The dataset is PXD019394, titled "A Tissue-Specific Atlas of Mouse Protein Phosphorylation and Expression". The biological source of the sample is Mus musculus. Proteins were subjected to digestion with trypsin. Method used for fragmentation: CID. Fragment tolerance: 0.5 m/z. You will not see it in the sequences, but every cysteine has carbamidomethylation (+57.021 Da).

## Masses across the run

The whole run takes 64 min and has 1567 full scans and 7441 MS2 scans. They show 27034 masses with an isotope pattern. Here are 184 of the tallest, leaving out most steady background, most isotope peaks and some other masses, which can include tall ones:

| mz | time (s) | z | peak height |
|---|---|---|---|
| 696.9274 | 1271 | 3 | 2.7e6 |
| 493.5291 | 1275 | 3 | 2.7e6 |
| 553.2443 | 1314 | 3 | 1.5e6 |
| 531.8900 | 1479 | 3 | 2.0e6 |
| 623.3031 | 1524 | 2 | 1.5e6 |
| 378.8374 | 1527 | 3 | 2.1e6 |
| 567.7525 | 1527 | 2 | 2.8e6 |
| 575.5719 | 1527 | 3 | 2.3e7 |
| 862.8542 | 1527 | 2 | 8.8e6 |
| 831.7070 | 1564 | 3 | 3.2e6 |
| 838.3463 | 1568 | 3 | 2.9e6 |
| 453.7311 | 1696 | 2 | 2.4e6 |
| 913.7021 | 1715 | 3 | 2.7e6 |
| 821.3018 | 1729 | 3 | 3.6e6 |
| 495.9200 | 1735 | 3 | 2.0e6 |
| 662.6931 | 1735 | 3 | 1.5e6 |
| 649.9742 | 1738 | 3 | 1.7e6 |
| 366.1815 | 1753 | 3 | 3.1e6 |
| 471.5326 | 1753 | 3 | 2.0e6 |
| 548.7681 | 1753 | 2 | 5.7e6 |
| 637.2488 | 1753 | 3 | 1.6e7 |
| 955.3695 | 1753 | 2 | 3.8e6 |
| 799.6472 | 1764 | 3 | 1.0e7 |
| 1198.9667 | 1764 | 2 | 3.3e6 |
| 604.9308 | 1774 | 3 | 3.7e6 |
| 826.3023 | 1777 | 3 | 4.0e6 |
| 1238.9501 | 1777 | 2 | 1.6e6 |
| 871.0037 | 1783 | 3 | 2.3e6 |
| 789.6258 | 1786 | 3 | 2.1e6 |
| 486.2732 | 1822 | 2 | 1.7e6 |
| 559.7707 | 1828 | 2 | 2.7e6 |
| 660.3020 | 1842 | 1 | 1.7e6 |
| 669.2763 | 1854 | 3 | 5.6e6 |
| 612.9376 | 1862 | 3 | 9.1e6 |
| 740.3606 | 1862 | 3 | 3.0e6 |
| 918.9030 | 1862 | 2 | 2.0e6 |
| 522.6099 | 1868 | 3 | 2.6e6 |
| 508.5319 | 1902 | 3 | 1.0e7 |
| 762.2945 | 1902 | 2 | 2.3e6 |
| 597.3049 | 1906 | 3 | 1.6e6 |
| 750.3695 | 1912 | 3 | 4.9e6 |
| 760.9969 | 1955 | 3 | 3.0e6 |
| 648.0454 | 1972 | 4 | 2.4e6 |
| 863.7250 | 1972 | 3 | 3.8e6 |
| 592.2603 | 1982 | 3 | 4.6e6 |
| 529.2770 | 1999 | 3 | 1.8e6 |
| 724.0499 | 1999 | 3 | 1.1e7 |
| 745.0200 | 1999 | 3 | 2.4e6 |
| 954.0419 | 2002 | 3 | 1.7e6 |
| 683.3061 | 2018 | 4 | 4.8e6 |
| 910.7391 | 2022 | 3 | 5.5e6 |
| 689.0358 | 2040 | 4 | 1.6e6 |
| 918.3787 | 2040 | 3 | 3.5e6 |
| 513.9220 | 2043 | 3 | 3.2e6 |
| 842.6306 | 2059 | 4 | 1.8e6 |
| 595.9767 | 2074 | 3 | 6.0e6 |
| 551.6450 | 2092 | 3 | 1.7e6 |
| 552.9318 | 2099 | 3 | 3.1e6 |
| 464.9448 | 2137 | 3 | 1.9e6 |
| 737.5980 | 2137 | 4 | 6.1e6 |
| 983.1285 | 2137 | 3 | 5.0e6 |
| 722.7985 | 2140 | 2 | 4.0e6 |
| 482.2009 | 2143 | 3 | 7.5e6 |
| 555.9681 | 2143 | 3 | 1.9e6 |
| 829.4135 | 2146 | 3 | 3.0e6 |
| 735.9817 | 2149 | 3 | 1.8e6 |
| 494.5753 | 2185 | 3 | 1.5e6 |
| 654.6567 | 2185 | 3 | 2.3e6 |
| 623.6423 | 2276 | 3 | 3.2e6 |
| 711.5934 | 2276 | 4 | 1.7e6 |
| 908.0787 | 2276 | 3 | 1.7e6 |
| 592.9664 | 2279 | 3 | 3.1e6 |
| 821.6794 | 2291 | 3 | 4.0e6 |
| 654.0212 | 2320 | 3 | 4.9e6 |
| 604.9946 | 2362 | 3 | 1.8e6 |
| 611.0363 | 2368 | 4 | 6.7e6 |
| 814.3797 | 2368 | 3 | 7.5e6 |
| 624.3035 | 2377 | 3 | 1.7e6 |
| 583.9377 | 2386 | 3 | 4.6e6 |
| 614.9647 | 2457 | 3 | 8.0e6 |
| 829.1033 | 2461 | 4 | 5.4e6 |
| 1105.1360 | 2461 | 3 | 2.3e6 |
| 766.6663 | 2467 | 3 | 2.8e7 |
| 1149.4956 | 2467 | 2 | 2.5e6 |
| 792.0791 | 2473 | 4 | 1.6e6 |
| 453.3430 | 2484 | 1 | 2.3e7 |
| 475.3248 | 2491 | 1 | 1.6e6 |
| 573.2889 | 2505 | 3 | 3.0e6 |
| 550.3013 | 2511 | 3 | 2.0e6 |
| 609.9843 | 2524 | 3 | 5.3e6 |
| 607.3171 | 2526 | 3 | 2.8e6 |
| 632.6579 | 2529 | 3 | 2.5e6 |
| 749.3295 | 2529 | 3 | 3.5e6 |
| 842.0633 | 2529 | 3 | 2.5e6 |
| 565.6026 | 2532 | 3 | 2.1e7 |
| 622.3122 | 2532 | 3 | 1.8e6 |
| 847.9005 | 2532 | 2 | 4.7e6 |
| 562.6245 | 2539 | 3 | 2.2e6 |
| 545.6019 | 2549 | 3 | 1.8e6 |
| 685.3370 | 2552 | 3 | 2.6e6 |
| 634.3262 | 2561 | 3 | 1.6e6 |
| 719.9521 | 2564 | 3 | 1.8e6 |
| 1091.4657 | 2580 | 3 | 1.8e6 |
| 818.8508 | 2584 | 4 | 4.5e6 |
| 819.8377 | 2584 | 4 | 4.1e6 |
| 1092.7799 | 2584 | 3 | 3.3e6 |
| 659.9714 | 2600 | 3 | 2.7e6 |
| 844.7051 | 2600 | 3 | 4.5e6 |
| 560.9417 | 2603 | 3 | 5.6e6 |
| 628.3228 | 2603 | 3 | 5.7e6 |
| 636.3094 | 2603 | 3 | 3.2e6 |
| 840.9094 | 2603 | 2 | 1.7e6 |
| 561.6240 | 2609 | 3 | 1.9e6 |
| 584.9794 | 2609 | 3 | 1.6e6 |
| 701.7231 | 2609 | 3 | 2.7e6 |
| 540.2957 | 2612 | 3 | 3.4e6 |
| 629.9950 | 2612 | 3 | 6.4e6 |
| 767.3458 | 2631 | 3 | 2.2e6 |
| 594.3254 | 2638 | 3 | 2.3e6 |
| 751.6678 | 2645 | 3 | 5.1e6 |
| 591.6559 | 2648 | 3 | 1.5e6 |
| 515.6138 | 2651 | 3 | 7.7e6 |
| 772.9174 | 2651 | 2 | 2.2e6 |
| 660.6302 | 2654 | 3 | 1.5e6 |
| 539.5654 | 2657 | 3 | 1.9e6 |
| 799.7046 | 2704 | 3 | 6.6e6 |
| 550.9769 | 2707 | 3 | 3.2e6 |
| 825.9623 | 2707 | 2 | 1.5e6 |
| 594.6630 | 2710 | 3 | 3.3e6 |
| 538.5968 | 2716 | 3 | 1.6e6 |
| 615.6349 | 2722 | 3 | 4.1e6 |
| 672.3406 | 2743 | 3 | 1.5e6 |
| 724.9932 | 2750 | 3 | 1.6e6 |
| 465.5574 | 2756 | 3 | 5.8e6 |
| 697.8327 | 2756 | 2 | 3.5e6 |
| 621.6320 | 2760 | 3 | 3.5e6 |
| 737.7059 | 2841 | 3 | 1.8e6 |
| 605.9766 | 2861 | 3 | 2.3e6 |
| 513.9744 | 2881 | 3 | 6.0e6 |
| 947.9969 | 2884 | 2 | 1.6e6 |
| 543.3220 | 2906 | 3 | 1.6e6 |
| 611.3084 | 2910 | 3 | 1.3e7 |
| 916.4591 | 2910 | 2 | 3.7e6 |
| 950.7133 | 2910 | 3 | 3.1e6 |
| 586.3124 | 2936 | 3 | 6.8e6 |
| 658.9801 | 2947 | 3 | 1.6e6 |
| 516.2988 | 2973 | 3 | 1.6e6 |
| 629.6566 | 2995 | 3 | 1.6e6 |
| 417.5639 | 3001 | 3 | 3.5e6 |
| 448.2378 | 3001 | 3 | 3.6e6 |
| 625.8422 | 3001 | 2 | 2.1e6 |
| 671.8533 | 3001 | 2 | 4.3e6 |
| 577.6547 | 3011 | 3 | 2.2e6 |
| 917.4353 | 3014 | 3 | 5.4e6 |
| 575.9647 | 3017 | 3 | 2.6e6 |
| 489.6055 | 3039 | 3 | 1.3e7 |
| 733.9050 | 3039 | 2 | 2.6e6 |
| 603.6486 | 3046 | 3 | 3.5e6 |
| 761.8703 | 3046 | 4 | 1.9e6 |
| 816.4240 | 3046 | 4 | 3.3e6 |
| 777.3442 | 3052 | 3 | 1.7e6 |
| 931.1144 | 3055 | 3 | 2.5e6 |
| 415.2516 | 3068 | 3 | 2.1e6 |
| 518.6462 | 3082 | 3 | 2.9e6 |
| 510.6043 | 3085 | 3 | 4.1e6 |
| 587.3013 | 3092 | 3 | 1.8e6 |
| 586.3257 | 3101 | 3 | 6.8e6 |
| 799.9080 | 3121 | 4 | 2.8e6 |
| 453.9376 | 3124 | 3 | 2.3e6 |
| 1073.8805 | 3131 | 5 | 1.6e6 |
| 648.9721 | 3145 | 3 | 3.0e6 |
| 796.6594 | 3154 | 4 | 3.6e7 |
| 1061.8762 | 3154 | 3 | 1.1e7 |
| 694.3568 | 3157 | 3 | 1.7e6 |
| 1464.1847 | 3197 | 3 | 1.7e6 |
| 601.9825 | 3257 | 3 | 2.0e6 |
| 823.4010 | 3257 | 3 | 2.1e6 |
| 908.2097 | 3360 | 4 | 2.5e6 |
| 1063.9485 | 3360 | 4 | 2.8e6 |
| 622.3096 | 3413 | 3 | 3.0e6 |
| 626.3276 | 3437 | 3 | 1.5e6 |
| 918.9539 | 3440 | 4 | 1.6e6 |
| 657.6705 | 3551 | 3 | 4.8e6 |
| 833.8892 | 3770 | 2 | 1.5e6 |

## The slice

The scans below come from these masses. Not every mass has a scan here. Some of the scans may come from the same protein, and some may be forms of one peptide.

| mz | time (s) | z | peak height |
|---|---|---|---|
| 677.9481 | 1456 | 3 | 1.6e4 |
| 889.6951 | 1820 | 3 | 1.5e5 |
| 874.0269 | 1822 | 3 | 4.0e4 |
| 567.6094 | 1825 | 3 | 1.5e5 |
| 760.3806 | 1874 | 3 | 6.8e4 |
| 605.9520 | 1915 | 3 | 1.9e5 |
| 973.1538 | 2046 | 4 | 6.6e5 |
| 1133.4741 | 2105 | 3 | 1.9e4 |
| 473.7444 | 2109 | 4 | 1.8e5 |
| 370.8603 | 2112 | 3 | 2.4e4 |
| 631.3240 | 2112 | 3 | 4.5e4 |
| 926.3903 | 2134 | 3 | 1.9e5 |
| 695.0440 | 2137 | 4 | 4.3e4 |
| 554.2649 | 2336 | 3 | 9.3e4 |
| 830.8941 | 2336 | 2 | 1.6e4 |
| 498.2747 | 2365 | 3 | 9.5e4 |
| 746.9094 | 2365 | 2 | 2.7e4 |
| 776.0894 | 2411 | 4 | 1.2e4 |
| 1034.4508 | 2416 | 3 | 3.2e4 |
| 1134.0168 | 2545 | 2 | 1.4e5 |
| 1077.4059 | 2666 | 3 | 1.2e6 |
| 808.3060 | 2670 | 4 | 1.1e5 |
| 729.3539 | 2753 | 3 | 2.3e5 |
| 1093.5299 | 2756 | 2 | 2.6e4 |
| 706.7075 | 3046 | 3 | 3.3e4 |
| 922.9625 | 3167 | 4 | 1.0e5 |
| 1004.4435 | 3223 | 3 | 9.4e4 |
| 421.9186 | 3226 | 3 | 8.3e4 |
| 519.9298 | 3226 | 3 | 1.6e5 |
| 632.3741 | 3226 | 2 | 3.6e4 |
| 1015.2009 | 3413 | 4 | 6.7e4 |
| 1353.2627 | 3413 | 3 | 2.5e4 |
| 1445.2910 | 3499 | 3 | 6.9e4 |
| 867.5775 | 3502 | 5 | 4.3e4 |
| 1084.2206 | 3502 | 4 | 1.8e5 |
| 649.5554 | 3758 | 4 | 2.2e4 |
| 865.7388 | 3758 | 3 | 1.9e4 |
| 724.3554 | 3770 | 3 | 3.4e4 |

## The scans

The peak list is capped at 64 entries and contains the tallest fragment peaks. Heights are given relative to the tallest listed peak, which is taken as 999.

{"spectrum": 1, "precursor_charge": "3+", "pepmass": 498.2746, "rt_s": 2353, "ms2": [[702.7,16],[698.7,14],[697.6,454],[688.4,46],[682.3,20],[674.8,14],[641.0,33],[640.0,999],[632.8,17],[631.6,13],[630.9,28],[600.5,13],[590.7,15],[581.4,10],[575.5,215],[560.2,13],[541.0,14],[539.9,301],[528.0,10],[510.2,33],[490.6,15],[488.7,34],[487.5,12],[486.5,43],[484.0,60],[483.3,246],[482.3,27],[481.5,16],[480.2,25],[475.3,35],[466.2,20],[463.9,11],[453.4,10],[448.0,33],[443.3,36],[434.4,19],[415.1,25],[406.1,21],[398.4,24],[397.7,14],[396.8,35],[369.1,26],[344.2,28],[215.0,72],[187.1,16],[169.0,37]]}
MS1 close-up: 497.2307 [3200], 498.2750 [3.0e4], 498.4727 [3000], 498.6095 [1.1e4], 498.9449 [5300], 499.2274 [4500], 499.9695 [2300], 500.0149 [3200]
Proposed peptides:
* VDEAIAVLQAHQAK - high
Annotation:
ion	m/z
b2	215.0
b3	344.2
y7^2	398.4
b4	415.1
y8^2	448.0
y4	483.3
b5-H2O	510.2
y10^2	539.9
y11^2	575.5
y12^2	640.0
y13^2	697.6

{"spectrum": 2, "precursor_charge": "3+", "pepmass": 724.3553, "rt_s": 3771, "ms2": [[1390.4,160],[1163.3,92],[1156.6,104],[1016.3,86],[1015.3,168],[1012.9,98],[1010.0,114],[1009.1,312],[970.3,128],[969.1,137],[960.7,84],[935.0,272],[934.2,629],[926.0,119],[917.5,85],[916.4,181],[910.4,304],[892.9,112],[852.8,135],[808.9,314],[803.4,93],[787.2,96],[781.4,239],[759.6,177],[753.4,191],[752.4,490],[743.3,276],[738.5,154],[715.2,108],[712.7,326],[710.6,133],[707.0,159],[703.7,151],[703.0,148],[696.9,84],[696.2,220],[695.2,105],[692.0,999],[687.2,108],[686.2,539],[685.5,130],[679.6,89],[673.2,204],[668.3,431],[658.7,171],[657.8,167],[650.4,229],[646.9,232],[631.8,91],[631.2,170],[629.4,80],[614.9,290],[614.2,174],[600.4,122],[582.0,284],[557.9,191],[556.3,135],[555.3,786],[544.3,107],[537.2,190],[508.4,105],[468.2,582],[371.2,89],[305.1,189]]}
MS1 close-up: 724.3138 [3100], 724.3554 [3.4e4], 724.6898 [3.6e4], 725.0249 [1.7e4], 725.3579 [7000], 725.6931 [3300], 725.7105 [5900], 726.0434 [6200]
Proposed peptides:
* HS(+79.97)PSALQDVFVELLSPHSK - fairly high
Annotation:
ion	m/z
b2	305.1
y3	371.2
y4	468.2
b9^2	508.4
y5	555.3
y5 isotope	556.3
b10^2	582.0
b11^2	631.2
b12-H3PO4^2 or b17^3	646.9
y6	668.3
b6	673.2
y12^2	686.2
precursor-H3PO4^3	692.0
b13-H2O^2	743.3
b13^2	752.4
y7	781.4
b15-H3PO4^2	803.4
b14^2	808.9
y8	910.4
b8	916.4
b8 isotope	917.5
y17^2	934.2
b18^2	1012.9
b9	1015.3
b9 isotope	1016.3
y10	1156.6

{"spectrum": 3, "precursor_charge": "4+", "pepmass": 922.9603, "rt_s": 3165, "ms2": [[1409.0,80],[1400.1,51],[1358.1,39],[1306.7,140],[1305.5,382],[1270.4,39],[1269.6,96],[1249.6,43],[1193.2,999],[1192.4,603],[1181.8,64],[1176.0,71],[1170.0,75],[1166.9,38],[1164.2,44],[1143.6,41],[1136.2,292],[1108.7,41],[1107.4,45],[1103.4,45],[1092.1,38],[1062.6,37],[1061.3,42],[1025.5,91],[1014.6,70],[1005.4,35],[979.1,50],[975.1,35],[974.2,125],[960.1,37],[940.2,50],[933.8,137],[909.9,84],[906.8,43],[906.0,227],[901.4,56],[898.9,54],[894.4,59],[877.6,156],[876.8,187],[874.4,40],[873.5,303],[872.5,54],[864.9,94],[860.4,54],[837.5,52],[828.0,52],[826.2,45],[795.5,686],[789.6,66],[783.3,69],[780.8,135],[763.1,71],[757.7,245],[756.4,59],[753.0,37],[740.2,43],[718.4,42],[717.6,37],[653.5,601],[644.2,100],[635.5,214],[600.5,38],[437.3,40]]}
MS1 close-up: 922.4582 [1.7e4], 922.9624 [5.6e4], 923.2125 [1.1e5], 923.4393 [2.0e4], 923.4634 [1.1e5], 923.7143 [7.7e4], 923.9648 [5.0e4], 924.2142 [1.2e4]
Proposed peptides:
* LKEQLNHNPS(+79.97)PSSVVFVQEGLPFSTPQVDSSIK - low
* LKEQLNHNPSPS(+79.97)SVVFVQEGLPFSTPQVDSSIK - very low
* LKEQLNHNPSPSS(+79.97)VVFVQEGLPFSTPQVDSSIK - very low
These differ only in where the modification sits.
Annotation, assuming the first:
ion	m/z
y12^2	653.5
b20^3 or b14-H3PO4^2	757.7
b21^3	795.5
y8	873.5
y8 isotope	874.4
b23^3	876.8
b24^3	906.0
y9	974.2
y9 isotope	975.1
b17^2	979.1
b19^2	1107.4
b20^2	1136.2
b21^2 or b22-H3PO4^2	1192.4
y12	1305.5
y12 isotope	1306.7
b24^2	1358.1

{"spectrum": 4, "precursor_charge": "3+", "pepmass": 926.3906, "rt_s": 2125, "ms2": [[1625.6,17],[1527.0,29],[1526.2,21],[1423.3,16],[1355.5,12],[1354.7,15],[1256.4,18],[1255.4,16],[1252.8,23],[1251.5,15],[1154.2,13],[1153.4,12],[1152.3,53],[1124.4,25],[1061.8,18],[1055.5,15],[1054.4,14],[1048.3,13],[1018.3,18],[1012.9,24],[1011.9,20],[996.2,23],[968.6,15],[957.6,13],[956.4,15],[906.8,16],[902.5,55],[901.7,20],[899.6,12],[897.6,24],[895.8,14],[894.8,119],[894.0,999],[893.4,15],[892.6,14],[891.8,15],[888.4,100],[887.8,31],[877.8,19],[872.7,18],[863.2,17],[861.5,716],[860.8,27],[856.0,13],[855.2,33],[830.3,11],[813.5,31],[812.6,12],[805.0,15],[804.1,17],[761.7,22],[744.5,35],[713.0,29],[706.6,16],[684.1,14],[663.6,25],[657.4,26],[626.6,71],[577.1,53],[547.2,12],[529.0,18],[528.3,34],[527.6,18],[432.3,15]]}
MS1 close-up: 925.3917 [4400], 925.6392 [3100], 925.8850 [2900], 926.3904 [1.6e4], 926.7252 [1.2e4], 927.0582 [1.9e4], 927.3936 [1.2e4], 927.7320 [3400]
Proposed peptides:
* KEEQAASPVAEDVGDVGVS(+79.97)S(+79.97)DDEKR - high
Annotation:
ion	m/z
y10^2	626.6
b6	657.4
y12-H3PO4^2	663.6
y13-H3PO4^2	713.0
b7	744.5
y13^2	761.7
precursor-H3PO4^3	894.0
y7	996.2
y19-H3PO4^2	1011.9
b22-H3PO4^2	1124.4
y9	1152.3
y9 isotope	1153.4

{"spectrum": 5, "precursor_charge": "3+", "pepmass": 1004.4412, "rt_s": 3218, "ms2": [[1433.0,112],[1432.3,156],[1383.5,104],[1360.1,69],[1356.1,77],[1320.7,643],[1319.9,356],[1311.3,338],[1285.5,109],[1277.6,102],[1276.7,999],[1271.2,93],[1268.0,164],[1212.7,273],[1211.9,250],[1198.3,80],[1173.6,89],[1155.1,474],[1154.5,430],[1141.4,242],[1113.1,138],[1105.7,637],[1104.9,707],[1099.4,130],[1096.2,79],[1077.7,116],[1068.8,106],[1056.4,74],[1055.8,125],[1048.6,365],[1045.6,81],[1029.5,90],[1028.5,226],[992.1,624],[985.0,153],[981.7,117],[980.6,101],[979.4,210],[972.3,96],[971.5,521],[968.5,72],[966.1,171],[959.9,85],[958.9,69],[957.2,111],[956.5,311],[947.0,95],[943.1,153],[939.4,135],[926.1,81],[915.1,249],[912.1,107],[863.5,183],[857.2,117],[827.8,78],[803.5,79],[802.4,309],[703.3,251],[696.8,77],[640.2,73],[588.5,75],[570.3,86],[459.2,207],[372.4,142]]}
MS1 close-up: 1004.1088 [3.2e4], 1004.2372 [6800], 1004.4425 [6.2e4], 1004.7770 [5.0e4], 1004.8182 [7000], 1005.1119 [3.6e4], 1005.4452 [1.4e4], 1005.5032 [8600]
Proposed peptides:
* VCGHCQDS(+79.97)PFKEEAWALLVDESPQK via the M+1 peak - high
Annotation:
ion	m/z
y3	372.4
y4	459.2
y5	588.5
y6	703.3
y7	802.4
y7 isotope	803.5
b13^2	827.8
b7	857.2
b14^2	863.5
b16-H3PO4^2	943.1
b15^2	956.5
precursor-H3PO4^3	971.5
b16^2	992.1
y9	1028.5
y9 isotope	1029.5
b17^2	1048.6
b18-H3PO4^2	1056.4
y18^2	1077.7
y10	1099.4
b18^2	1104.9
b19^2	1154.5
b20^2	1211.9
b22-H3PO4^2	1271.2
b21^2	1276.7
y11	1285.5
b22^2 or b23-H3PO4^2	1319.9
b24-H3PO4^2	1383.5
b24^2	1433.0

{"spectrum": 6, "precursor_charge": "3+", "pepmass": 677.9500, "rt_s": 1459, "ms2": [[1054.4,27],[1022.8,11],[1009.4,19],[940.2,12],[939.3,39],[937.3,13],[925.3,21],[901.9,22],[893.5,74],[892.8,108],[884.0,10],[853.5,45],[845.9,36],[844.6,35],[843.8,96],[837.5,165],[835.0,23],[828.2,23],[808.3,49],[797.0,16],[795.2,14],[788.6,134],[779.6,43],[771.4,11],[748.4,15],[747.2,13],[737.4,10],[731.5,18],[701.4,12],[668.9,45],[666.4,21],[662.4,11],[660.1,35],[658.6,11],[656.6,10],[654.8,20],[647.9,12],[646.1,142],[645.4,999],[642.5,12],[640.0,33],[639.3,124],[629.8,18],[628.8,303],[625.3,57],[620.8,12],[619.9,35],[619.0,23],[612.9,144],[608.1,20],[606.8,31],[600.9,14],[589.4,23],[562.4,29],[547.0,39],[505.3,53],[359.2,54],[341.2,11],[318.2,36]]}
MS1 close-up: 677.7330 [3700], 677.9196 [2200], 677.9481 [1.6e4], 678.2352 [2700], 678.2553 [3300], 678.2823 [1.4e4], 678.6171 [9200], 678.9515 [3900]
Proposed peptides:
* TKEPEEAAS(+79.97)PESERS(+79.97)PK - fairly high
* TKEPEEAAS(+79.97)PES(+79.97)ERSPK - very low
These differ only in where the modification sits.
Annotation, assuming the first:
ion	m/z
b3	359.2
y8^2	505.3
b12-H3PO4^2	619.9
b11^2	625.3
precursor-H3PO4^3	645.4
b12^2	668.9
y14-H3PO4^2 or y13^2	788.6
y14^2	837.5
b15-H3PO4^2	845.9
y15-H2O^2	892.8
y15^2	901.9
b9-H3PO4	925.3

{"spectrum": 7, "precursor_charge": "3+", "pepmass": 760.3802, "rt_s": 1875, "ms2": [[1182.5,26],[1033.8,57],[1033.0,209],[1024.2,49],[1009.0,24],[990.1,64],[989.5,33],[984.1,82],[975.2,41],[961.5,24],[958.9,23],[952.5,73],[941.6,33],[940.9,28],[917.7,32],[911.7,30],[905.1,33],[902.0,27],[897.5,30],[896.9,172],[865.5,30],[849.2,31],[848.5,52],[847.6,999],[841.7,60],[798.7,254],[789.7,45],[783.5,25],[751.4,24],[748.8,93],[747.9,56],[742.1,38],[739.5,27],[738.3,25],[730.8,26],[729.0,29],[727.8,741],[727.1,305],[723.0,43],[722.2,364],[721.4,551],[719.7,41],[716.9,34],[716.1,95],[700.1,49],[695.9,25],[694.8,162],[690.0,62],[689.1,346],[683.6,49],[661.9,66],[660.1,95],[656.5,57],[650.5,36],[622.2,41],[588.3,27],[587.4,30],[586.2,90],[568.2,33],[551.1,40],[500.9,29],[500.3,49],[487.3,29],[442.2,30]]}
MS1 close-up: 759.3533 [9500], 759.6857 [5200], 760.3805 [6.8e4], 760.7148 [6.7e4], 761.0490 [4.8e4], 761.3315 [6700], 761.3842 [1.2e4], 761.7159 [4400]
Proposed peptides:
* DVSGQVPSAGKSS(+79.97)PTVDKAQLK - medium
* DVSGQVPSAGKS(+79.97)SPTVDKAQLK - very low
* DVSGQVPS(+79.97)AGKSSPTVDKAQLK - very low
These differ only in where the modification sits.
Annotation, assuming the first:
ion	m/z
b5	487.3
b6	586.2
y19^3	660.1
y20^3 or b14^2	689.1
y21-H2O^3	716.1
precursor-H3PO4^3	727.8
y7-H2O	783.5
y16-H3PO4^2 or y15^2	798.7
y16^2	847.6
y17^2	896.9
y20-H3PO4^2	984.1
y19^2	989.5
y20^2	1033.0
b13-H3PO4	1182.5

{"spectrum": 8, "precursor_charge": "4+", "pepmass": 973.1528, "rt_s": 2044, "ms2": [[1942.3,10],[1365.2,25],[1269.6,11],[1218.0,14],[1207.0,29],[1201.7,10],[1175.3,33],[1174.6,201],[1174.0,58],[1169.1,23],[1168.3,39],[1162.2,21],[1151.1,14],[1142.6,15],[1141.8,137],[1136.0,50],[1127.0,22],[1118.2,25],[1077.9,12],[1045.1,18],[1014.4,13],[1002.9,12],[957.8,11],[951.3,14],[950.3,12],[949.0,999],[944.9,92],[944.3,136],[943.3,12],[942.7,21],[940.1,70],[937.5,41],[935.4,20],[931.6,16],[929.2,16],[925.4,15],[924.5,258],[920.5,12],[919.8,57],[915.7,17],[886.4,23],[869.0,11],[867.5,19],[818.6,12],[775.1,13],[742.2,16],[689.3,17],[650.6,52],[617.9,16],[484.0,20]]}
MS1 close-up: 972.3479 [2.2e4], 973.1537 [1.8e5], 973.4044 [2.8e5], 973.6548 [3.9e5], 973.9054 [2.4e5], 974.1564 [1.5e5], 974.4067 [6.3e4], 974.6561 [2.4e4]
Proposed peptides: no peptide assigned

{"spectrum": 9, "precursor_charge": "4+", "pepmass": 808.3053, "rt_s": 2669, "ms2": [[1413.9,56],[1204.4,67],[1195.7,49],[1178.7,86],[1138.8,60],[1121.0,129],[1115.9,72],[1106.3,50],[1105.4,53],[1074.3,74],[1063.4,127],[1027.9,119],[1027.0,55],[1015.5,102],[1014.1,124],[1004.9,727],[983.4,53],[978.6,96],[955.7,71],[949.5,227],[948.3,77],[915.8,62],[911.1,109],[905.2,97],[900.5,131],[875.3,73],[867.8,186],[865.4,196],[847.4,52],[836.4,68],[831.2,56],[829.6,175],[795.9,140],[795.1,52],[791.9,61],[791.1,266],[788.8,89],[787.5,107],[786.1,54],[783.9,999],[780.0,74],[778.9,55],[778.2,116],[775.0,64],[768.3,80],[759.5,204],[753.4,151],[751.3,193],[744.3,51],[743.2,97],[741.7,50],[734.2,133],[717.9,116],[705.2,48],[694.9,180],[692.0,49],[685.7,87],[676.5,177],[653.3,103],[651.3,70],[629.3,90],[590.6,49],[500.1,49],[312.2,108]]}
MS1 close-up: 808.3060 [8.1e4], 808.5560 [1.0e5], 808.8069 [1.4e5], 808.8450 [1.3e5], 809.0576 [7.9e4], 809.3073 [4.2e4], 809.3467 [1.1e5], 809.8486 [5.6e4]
Proposed peptides:
* VSALEEDMDDVES(+79.97)S(+79.97)EEEEEEDEKLER - fairly high
Annotation:
ion	m/z
b5	500.1
b6	629.3
y10^2	653.3
y15^3	676.5
y11^2	717.9
b13^2	751.3
precursor-H3PO4^4	783.9
y18^3	786.1
y19^3	829.6
a8	847.4
b8	875.3
y14-H3PO4^2 or y7-H2O	900.5
y21^3	911.1
y14^2	949.5
y15-H2O^2	1004.9
y15^2	1014.1
y24^3	1015.5
b17^2	1027.9
y16^2	1063.4
b10	1105.4
y17^2	1121.0
y18^2	1178.7
b11	1204.4

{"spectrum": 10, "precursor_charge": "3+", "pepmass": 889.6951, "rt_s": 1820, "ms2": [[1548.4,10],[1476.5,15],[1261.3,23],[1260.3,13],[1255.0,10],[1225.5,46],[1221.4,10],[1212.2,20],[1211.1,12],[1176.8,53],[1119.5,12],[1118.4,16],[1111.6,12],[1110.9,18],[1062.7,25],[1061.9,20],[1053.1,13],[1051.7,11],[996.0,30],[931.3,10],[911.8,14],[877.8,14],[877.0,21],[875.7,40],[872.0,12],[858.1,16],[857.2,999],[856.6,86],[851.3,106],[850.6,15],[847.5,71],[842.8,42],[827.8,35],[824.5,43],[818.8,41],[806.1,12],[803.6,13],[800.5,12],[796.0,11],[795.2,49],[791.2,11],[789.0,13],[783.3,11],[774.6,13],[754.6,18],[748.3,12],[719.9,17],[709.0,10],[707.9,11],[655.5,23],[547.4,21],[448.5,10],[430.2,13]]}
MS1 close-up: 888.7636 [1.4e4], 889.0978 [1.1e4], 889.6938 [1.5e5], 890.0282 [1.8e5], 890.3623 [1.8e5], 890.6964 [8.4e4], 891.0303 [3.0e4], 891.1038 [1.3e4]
Proposed peptides:
* GEMETEAKGES(+79.97)ESEAKGEMETEAK - fairly high
* GEMETEAKGESES(+79.97)EAKGEMETEAK - very low
These differ only in where the modification sits.
Annotation, assuming the first:
ion	m/z
y10^2	547.4
y12^2	655.5
y15-H3PO4^2	818.8
y22^3	827.8
y16-H3PO4^2	847.5
precursor-H3PO4^3	857.2
y18^2	996.0
b22-H3PO4^2	1176.8
b22^2	1225.5
b23^2	1261.3

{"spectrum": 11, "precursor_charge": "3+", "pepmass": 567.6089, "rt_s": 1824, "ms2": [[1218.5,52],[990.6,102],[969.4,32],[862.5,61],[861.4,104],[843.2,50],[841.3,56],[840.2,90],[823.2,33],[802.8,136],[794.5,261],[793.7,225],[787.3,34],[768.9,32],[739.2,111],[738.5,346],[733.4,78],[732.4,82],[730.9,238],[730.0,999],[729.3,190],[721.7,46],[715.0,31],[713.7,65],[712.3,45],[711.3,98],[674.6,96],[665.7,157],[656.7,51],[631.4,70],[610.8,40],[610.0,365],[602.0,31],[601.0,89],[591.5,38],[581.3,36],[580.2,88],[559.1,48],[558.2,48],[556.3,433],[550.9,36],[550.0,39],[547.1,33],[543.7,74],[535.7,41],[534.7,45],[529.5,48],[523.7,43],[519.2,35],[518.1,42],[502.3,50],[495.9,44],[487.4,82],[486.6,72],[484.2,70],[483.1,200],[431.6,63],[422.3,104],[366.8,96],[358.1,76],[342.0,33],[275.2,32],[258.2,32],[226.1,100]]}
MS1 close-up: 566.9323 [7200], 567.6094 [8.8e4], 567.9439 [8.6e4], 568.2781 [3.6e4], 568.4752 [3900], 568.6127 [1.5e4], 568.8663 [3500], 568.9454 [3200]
Proposed peptides:
* PQQEPMEETENLKK - high
Annotation:
ion	m/z
b2	226.1
y2-NH3	258.2
y2	275.2
y6^2	366.8
y7-H2O^2	422.3
b4	483.1
b4 isotope	484.2
y8^2	495.9
y4	502.3
b5	580.2
b5 isotope	581.3
y10-H2O^2	601.0
y10^2	610.0
y5	631.4
y11^2	674.6
b6	711.3
b6 isotope	712.3
b12^2	713.7
y12-H2O^2	729.3
y6	732.4
y12^2	738.5
y13^2	802.8
b7-NH3	823.2
b7	840.2
b7 isotope	841.3
y7	861.4
y7 isotope	862.5
b8	969.4
y8	990.6
y10	1218.5

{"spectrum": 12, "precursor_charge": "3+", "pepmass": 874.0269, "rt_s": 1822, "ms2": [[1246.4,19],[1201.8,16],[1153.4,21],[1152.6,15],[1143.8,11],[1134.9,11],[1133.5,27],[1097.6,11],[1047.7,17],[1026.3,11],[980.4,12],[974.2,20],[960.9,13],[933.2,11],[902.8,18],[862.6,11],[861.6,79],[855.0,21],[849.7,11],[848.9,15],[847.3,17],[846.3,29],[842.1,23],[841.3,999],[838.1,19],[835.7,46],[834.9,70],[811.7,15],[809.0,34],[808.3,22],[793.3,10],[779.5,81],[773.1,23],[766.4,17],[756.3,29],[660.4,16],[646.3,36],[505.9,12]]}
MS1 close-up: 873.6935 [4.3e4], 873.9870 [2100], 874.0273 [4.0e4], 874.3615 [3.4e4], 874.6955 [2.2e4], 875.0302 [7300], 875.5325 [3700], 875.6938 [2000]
Proposed peptides:
* GES(+79.97)ESEAKGEMETEAKGEPESEAK via the M+1 peak - medium
* GESES(+79.97)EAKGEMETEAKGEPESEAK via the M+1 peak - very low
These differ only in where the modification sits.
Annotation, assuming the first:
ion	m/z
y21^3	756.3
precursor-H3PO4^3	841.3
y8	846.3
y8 isotope	847.3
y16^2	861.6
y21^2	1133.5

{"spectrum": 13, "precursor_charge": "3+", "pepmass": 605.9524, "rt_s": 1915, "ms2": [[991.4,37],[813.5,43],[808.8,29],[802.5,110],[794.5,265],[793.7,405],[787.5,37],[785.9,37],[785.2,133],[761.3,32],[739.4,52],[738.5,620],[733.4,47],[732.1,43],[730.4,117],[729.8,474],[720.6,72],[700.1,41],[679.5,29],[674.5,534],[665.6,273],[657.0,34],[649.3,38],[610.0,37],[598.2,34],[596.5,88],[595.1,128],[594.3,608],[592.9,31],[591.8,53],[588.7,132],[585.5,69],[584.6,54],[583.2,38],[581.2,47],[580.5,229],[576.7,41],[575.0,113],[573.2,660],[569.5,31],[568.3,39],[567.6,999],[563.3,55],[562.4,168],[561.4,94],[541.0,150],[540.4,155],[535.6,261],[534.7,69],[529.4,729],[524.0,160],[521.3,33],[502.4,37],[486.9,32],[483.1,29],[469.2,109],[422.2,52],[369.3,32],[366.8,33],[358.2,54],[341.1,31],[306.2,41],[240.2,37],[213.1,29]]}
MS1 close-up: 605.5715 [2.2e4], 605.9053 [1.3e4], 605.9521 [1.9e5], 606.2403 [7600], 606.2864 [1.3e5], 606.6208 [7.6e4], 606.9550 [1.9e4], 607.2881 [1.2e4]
Compared with scan 11, the neutral mass is about 115.03 Da heavier. Shared peaks include that scan's y4, y10^2, y11^2, y12^2 and y13^2. Moved by the same mass: that scan's b2 to 341.1 (b3 here), b4 to 598.2 (b5 here).
Proposed peptides:
* DPQQEPMEETENLKK - high
Annotation:
ion	m/z
b2	213.1
b3	341.1
b4	469.2
y4	502.4
y13^3	535.6
y9^2	561.4
y14^3	567.6
b5	598.2
y10^2	610.0
y11-H2O^2	665.6
y11^2	674.5
y12^2	738.5
y13^2	802.5

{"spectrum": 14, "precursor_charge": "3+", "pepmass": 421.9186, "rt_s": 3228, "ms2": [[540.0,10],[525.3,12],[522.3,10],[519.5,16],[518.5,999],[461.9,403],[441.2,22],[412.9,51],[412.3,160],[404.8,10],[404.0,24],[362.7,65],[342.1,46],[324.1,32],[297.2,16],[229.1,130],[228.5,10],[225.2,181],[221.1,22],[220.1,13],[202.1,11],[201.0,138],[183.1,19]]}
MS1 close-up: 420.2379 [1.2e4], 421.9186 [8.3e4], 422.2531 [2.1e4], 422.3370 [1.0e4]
Proposed peptides:
* DLLVVAHDLIR - high
Annotation:
ion	m/z
a2 or y3^2	201.0
b2	229.1
b3-H2O	324.1
b3	342.1
y6^2	362.7
y7^2	412.3
b4	441.2
y8^2	461.9
y9^2	518.5

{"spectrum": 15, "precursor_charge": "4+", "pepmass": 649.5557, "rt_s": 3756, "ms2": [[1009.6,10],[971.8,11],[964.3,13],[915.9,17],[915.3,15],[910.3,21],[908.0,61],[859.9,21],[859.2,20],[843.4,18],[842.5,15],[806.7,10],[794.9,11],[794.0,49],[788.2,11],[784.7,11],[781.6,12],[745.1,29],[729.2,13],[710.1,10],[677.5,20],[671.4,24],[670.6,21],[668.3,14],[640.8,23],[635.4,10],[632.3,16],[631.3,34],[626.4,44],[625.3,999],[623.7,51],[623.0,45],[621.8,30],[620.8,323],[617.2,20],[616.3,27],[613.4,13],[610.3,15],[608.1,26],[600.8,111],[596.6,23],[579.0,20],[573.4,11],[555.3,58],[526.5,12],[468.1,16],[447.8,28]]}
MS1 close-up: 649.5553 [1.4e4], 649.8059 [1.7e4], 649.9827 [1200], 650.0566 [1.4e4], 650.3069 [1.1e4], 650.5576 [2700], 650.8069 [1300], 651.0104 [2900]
Proposed peptides:
* S(+79.97)TRHS(+79.97)PSALQDVFVELLSPHSK - low
* ST(+79.97)RHS(+79.97)PSALQDVFVELLSPHSK - very low
* STRHS(+79.97)PS(+79.97)ALQDVFVELLSPHSK - very low
* S(+79.97)T(+79.97)RHSPSALQDVFVELLSPHSK - very low
These differ only in where the modification sits.
Annotation, assuming the first:
ion	m/z
y5	555.3
y10^2	579.0
precursor-H3PO4^4	625.3
b5-H3PO4	631.3
b5-H3PO4 isotope	632.3
b12-H3PO4^2	671.4
b13-H3PO4^2	745.1
b13^2	794.0
b15-H3PO4^2	859.2
b15^2	908.0

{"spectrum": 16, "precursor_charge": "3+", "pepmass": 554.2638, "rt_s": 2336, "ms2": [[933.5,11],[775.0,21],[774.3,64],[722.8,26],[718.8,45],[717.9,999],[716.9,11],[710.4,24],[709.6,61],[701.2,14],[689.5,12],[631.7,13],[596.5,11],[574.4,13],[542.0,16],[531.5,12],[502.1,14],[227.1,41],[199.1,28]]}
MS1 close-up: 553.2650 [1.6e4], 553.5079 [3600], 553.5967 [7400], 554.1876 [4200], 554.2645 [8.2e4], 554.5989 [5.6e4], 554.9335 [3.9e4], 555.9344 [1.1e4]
Proposed peptides:
* LLGDDDVADSSAFHAK - high
Annotation:
ion	m/z
a2	199.1
b2	227.1
y14^2	717.9
b14^2	722.8
y15^2	774.3

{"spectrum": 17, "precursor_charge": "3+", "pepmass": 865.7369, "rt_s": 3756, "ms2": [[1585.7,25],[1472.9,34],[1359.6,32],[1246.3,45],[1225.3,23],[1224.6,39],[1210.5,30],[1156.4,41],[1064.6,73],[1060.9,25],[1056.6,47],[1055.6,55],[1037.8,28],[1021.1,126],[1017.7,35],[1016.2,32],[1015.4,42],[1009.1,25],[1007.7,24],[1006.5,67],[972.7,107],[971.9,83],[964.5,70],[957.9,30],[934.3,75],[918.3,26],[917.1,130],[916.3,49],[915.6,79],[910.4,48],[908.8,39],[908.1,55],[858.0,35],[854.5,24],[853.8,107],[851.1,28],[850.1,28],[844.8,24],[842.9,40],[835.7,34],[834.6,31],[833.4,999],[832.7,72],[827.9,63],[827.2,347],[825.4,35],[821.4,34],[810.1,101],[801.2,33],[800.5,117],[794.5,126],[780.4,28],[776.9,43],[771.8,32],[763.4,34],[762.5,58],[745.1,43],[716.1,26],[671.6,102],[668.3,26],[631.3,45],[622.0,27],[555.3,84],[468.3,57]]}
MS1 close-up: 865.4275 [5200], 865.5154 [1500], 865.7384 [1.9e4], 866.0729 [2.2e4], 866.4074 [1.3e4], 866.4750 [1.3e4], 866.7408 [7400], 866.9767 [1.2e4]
Proposed peptides:
* S(+79.97)TRHS(+79.97)PSALQDVFVELLSPHSK - low
* ST(+79.97)RHS(+79.97)PSALQDVFVELLSPHSK - low
* STRHS(+79.97)PS(+79.97)ALQDVFVELLSPHSK - very low
These differ only in where the modification sits.
Annotation, assuming the first:
ion	m/z
y4	468.3
y5	555.3
b11-H3PO4^2	622.0
b5-H3PO4	631.3
y6	668.3
b12-H3PO4^2	671.6
b13-H3PO4^2	745.1
y21^3	810.1
precursor-H3PO4^3	833.4
y8	910.4
b16-H3PO4^2	915.6
y17^2	934.3
b16^2	964.5
b17-H3PO4^2	971.9
b18-H3PO4^2	1015.4
y18^2	1017.7
b17^2	1021.1

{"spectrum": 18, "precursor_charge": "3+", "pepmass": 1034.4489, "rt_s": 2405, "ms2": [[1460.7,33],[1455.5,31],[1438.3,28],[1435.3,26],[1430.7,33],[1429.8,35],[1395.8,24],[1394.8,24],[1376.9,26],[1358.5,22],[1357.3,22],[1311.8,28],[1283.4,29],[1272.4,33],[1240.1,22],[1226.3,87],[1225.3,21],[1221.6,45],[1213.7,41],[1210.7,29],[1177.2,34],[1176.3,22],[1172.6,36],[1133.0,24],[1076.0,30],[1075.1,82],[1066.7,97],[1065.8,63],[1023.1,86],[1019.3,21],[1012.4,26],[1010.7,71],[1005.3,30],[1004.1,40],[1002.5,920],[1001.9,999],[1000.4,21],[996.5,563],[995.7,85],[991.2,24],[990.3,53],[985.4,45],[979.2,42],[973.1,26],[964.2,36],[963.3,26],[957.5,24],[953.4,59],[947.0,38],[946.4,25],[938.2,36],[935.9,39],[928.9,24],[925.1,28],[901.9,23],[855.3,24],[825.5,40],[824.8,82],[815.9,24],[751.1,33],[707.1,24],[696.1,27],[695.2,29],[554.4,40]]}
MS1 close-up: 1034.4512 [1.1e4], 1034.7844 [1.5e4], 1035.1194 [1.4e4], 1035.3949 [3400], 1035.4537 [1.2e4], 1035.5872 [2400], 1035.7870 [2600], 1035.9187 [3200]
Proposed peptides:
* NVRS(+79.97)DVSDQEEDEESERCPVSINLSK - fairly high
Annotation:
ion	m/z
b5-H3PO4	554.4
y14^2	824.8
b8-H3PO4	855.3
b8	953.4
y25^3	996.5
precursor-H3PO4^3	1001.9
y18^2	1075.1

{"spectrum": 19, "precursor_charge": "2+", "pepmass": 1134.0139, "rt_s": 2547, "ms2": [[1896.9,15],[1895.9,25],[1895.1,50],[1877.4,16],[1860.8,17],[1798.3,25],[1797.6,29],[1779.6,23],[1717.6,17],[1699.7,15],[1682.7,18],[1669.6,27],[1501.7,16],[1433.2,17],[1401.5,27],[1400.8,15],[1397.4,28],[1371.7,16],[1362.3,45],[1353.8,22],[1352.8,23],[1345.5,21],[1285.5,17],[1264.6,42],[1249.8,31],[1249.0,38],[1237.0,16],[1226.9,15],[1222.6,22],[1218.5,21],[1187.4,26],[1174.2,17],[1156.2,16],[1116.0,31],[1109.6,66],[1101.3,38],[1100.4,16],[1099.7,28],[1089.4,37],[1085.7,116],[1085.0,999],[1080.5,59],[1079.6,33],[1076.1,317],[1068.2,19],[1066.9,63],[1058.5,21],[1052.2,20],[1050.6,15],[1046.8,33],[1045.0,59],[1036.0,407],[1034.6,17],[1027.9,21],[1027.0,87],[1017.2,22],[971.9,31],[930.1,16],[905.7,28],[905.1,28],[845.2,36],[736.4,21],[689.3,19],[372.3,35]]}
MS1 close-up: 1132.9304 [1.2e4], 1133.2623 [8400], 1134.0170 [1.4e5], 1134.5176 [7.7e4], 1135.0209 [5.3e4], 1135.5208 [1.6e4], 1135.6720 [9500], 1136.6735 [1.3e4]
Proposed peptides:
* KIVETINS(+79.97)DS(+79.97)DSEFGIPKK - medium
* KIVET(+79.97)INSDS(+79.97)DSEFGIPKK - very low
These differ only in where the modification sits.
Annotation, assuming the first:
ion	m/z
y3	372.3
y8	905.7
b9	1080.5
precursor-H3PO4^2	1085.0
y10-H3PO4	1089.4
y10	1187.4
b11-H3PO4	1264.6
b11-NH3	1345.5
y12-H3PO4	1371.7
y15-H3PO4	1699.7

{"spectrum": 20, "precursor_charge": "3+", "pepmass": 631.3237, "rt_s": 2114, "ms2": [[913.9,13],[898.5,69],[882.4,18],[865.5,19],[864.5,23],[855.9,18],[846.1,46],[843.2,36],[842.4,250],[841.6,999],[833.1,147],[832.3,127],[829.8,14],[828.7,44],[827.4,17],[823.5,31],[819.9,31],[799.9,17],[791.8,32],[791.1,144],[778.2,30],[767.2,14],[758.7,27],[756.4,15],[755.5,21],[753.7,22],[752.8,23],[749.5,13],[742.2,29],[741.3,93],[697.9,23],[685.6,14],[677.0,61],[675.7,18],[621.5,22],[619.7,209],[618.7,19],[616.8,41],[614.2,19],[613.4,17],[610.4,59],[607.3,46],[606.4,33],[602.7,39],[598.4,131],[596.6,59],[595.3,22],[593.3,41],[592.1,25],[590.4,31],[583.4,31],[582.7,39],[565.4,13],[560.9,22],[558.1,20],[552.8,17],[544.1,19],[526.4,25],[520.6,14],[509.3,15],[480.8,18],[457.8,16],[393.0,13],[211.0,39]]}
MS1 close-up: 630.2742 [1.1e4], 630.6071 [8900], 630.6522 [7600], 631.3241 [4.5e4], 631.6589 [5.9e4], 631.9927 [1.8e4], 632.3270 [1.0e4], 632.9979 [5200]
Proposed peptides:
* PITVETLSHCGTASYKK - high
Annotation:
ion	m/z
y9^2	526.4
y5	596.6
b11^2	598.4
y12^2	677.0
y13^2	741.3
y14^2	791.1
b8 or y15^2	841.6

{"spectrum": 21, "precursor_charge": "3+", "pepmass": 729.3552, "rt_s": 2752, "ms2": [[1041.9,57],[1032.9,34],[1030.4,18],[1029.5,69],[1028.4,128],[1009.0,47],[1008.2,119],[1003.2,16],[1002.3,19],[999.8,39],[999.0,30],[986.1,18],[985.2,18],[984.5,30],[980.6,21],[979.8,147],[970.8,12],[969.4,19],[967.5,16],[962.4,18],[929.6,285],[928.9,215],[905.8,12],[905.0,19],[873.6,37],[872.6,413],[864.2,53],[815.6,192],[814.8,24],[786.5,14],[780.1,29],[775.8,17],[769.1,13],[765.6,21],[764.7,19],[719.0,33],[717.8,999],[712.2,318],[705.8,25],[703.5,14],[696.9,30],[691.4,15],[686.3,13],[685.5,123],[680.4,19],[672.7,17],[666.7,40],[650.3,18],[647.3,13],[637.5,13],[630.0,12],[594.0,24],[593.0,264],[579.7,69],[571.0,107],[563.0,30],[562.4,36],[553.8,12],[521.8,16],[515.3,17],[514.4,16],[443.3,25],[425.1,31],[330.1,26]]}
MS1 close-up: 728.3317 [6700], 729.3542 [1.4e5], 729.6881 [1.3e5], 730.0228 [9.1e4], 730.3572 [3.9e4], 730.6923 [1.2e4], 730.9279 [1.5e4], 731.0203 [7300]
Proposed peptides:
* NGGTLNTCALRPMYIYGER - high
Annotation:
ion	m/z
b4	330.1
b5-H2O	425.1
b5	443.3
b11-H2O^2	571.0
b11^2	579.7
y9^2	593.0
y13^2	815.6
y14^2	872.6
y15^2	928.9
y16^2	979.8
b10-H2O	984.5
y17^2	1008.2
y8	1028.4
y8 isotope	1029.5

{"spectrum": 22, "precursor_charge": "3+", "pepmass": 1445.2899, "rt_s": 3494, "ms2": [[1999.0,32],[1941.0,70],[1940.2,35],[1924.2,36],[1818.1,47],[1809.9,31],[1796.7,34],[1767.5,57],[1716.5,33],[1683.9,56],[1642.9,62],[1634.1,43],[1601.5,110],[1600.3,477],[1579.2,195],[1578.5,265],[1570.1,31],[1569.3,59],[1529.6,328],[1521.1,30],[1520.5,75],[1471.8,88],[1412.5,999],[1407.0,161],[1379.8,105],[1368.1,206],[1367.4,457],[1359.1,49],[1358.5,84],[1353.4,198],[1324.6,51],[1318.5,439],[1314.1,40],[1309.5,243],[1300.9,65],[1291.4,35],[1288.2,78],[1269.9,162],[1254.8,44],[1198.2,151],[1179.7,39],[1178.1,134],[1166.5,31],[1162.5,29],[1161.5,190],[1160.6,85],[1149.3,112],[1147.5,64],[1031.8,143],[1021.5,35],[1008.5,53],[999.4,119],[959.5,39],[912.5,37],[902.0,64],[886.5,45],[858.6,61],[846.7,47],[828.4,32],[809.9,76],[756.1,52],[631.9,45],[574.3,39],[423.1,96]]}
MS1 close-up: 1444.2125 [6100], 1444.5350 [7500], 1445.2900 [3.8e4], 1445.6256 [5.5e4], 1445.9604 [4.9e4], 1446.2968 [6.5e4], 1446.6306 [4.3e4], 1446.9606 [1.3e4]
Proposed peptides:
* YLPLNTALYEPPLDPELPALDS(+79.97)DGDS(+79.97)DDGEDGGGDEKRK - fairly high
Annotation:
ion	m/z
y11^2	574.3
y12^2	631.9
y16-H3PO4^2	809.9
y8-H2O	828.4
b8	886.5
y19-H3PO4^2	1008.5
a9	1021.5
y11	1147.5
y21^2 or y22-H3PO4^2	1149.3
b10-H2O	1160.6
b10-NH3	1161.5
b10-NH3 isotope	1162.5
y22^2	1198.2
y23^2	1254.8
y24-H3PO4^2	1269.9
b23^2	1309.5
y37^3	1353.4
y25-H2O^2 or y38-H3PO4^3	1358.5
y25^2	1367.4
precursor-H3PO4^3	1412.5
y28-H2O^2	1521.1
y29-H3PO4^2 or y28^2	1529.6
y29^2	1578.5
y30-H2O^2	1634.1
y16	1716.5
b16-NH3	1809.9
y35^2	1924.2
b17	1940.2

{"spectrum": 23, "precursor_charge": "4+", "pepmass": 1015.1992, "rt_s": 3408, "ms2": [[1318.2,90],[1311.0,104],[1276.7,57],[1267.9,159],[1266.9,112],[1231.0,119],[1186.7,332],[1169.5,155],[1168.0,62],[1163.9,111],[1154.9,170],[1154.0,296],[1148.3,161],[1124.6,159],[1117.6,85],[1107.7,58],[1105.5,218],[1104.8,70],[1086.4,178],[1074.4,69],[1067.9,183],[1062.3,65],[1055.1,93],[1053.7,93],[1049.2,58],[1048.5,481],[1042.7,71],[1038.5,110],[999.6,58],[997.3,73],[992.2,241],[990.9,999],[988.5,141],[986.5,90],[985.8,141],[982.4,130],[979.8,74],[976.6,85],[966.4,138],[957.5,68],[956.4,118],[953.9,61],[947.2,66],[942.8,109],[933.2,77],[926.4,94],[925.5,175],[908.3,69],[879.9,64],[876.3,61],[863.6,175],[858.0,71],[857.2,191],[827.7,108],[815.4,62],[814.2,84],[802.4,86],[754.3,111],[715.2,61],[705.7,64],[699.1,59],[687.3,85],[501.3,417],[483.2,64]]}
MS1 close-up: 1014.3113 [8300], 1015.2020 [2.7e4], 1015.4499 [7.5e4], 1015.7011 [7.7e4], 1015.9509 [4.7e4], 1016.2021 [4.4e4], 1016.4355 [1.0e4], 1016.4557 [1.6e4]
Proposed peptides:
* VCGHCQDS(+79.97)PFKEEAWALLVDES(+79.97)PQKALDADPGSLK - high
Annotation:
ion	m/z
y5-H2O	483.2
y5	501.3
y7	687.3
y8	802.4
b13^2	827.7
b7	857.2
b7 isotope	858.0
b14^2	863.6
y17^2	925.5
y18-H3PO4^2	933.2
b16-H3PO4^2	942.8
b15^2	956.4
y18^2 or b24^3	982.4
y10	986.5
precursor-H3PO4^4	990.9
b16^2 or b25-H3PO4^3	992.2
b17-H3PO4^2	999.6
y19^2	1038.5
b17^2	1048.5
b27^3	1086.4
b28^3	1124.6
b30^3	1186.7
b21^2	1276.7
b22-H3PO4^2	1311.0

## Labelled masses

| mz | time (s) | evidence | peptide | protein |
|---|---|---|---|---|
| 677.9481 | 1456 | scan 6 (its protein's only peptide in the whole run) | TKEPEEAAS(+79.97)PESERS(+79.97)PK (site uncertain) | Fance (rests on one peptide) |
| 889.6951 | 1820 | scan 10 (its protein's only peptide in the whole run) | GEMETEAKGES(+79.97)ESEAKGEMETEAK (site uncertain) | Gcna (rests on one peptide) |
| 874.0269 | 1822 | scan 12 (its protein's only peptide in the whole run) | GES(+79.97)ESEAKGEMETEAKGEPESEAK via the M+1 peak (site uncertain) | Gcna (rests on one peptide) |
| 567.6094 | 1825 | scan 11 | PQQEPMEETENLKK | Pcm1 |
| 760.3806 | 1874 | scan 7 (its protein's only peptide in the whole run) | DVSGQVPSAGKSS(+79.97)PTVDKAQLK (site uncertain) | Clcc1 (rests on one peptide) |
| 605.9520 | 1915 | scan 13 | DPQQEPMEETENLKK | Pcm1 |
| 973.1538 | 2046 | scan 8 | not assigned | - |
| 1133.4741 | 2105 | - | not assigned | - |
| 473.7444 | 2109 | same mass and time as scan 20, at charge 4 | PITVETLSHCGTASYKK | Lpin2 |
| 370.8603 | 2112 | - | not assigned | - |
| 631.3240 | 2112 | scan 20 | PITVETLSHCGTASYKK | Lpin2 |
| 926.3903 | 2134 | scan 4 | KEEQAASPVAEDVGDVGVS(+79.97)S(+79.97)DDEKR | Lpin2 |
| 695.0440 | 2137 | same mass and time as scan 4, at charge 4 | KEEQAASPVAEDVGDVGVS(+79.97)S(+79.97)DDEKR | Lpin2 |
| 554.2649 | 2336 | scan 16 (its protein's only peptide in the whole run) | LLGDDDVADSSAFHAK | Wdr62 (rests on one peptide) |
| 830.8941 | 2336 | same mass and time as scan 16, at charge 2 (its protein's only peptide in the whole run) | LLGDDDVADSSAFHAK | Wdr62 (rests on one peptide) |
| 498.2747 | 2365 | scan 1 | VDEAIAVLQAHQAK | Pabpc6 |
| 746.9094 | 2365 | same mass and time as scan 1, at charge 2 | VDEAIAVLQAHQAK | Pabpc6 |
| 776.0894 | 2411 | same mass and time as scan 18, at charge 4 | NVRS(+79.97)DVSDQEEDEESERCPVSINLSK | Pcm1 |
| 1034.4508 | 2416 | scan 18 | NVRS(+79.97)DVSDQEEDEESERCPVSINLSK | Pcm1 |
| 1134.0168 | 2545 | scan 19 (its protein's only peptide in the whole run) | KIVETINS(+79.97)DS(+79.97)DSEFGIPKK (site uncertain) | Top2b (rests on one peptide) |
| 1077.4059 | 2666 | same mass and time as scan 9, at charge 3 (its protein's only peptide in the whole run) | VSALEEDMDDVES(+79.97)S(+79.97)EEEEEEDEKLER | Prpf38a (rests on one peptide) |
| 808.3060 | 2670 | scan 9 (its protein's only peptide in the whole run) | VSALEEDMDDVES(+79.97)S(+79.97)EEEEEEDEKLER | Prpf38a (rests on one peptide) |
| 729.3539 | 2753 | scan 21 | NGGTLNTCALRPMYIYGER | Hsd3b1 |
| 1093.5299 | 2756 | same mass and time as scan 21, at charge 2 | NGGTLNTCALRPMYIYGER | Hsd3b1 |
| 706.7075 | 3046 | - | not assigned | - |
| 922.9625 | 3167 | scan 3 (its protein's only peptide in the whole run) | LKEQLNHNPS(+79.97)PSSVVFVQEGLPFSTPQVDSSIK (site uncertain) | Hsf5 (rests on one peptide) |
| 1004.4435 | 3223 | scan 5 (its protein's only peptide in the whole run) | VCGHCQDS(+79.97)PFKEEAWALLVDESPQK via the M+1 peak | Uncharacterized protein C3orf62 homolog (Q9D9C7) (rests on one peptide) |
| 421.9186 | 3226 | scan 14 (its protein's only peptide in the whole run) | DLLVVAHDLIR | Fam118a (rests on one peptide) |
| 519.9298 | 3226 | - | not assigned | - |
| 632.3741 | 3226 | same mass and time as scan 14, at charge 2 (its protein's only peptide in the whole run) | DLLVVAHDLIR | Fam118a (rests on one peptide) |
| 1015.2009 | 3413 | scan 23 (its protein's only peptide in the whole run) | VCGHCQDS(+79.97)PFKEEAWALLVDES(+79.97)PQKALDADPGSLK | Uncharacterized protein C3orf62 homolog (Q9D9C7) (rests on one peptide) |
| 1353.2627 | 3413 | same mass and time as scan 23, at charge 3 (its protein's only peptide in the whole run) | VCGHCQDS(+79.97)PFKEEAWALLVDES(+79.97)PQKALDADPGSLK | Uncharacterized protein C3orf62 homolog (Q9D9C7) (rests on one peptide) |
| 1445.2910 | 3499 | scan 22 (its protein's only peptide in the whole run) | YLPLNTALYEPPLDPELPALDS(+79.97)DGDS(+79.97)DDGEDGGGDEKRK | Phf10 (rests on one peptide) |
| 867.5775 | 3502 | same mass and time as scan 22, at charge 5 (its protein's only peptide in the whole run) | YLPLNTALYEPPLDPELPALDS(+79.97)DGDS(+79.97)DDGEDGGGDEKRK | Phf10 (rests on one peptide) |
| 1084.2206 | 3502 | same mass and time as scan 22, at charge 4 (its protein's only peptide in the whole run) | YLPLNTALYEPPLDPELPALDS(+79.97)DGDS(+79.97)DDGEDGGGDEKRK | Phf10 (rests on one peptide) |
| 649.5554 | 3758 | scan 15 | S(+79.97)TRHS(+79.97)PSALQDVFVELLSPHSK (site uncertain) | Baz1a |
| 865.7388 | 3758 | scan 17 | S(+79.97)TRHS(+79.97)PSALQDVFVELLSPHSK (site uncertain) | Baz1a |
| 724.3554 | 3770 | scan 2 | HS(+79.97)PSALQDVFVELLSPHSK | Baz1a |

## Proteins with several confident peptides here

- Scans 2, 15 and 17: 2 peptides of Bromodomain adjacent to zinc finger domain protein 1A (Baz1a, O88379). These scans cover residues 1335-1356 of its 1555 residues.
- Scans 4 and 20: 2 peptides of Phosphatidate phosphatase LPIN2 (Lpin2, Q99PI5). These scans cover residues 168-192 and 618-634 of its 893 residues.
- Scans 5 and 23: 2 peptides of Uncharacterized protein C3orf62 homolog (Q9D9C7). These scans cover residues 188-222 of its 252 residues.
- Scans 10 and 12: 2 peptides of Germ cell nuclear acidic protein (Gcna, A0A1D9BZF0). These scans cover residues 215-262 of its 507 residues.
- Scans 11, 13 and 18: 3 peptides of Pericentriolar material 1 protein (Pcm1, Q9R0L6). These scans cover residues 264-278 and 1763-1788 of its 2025 residues.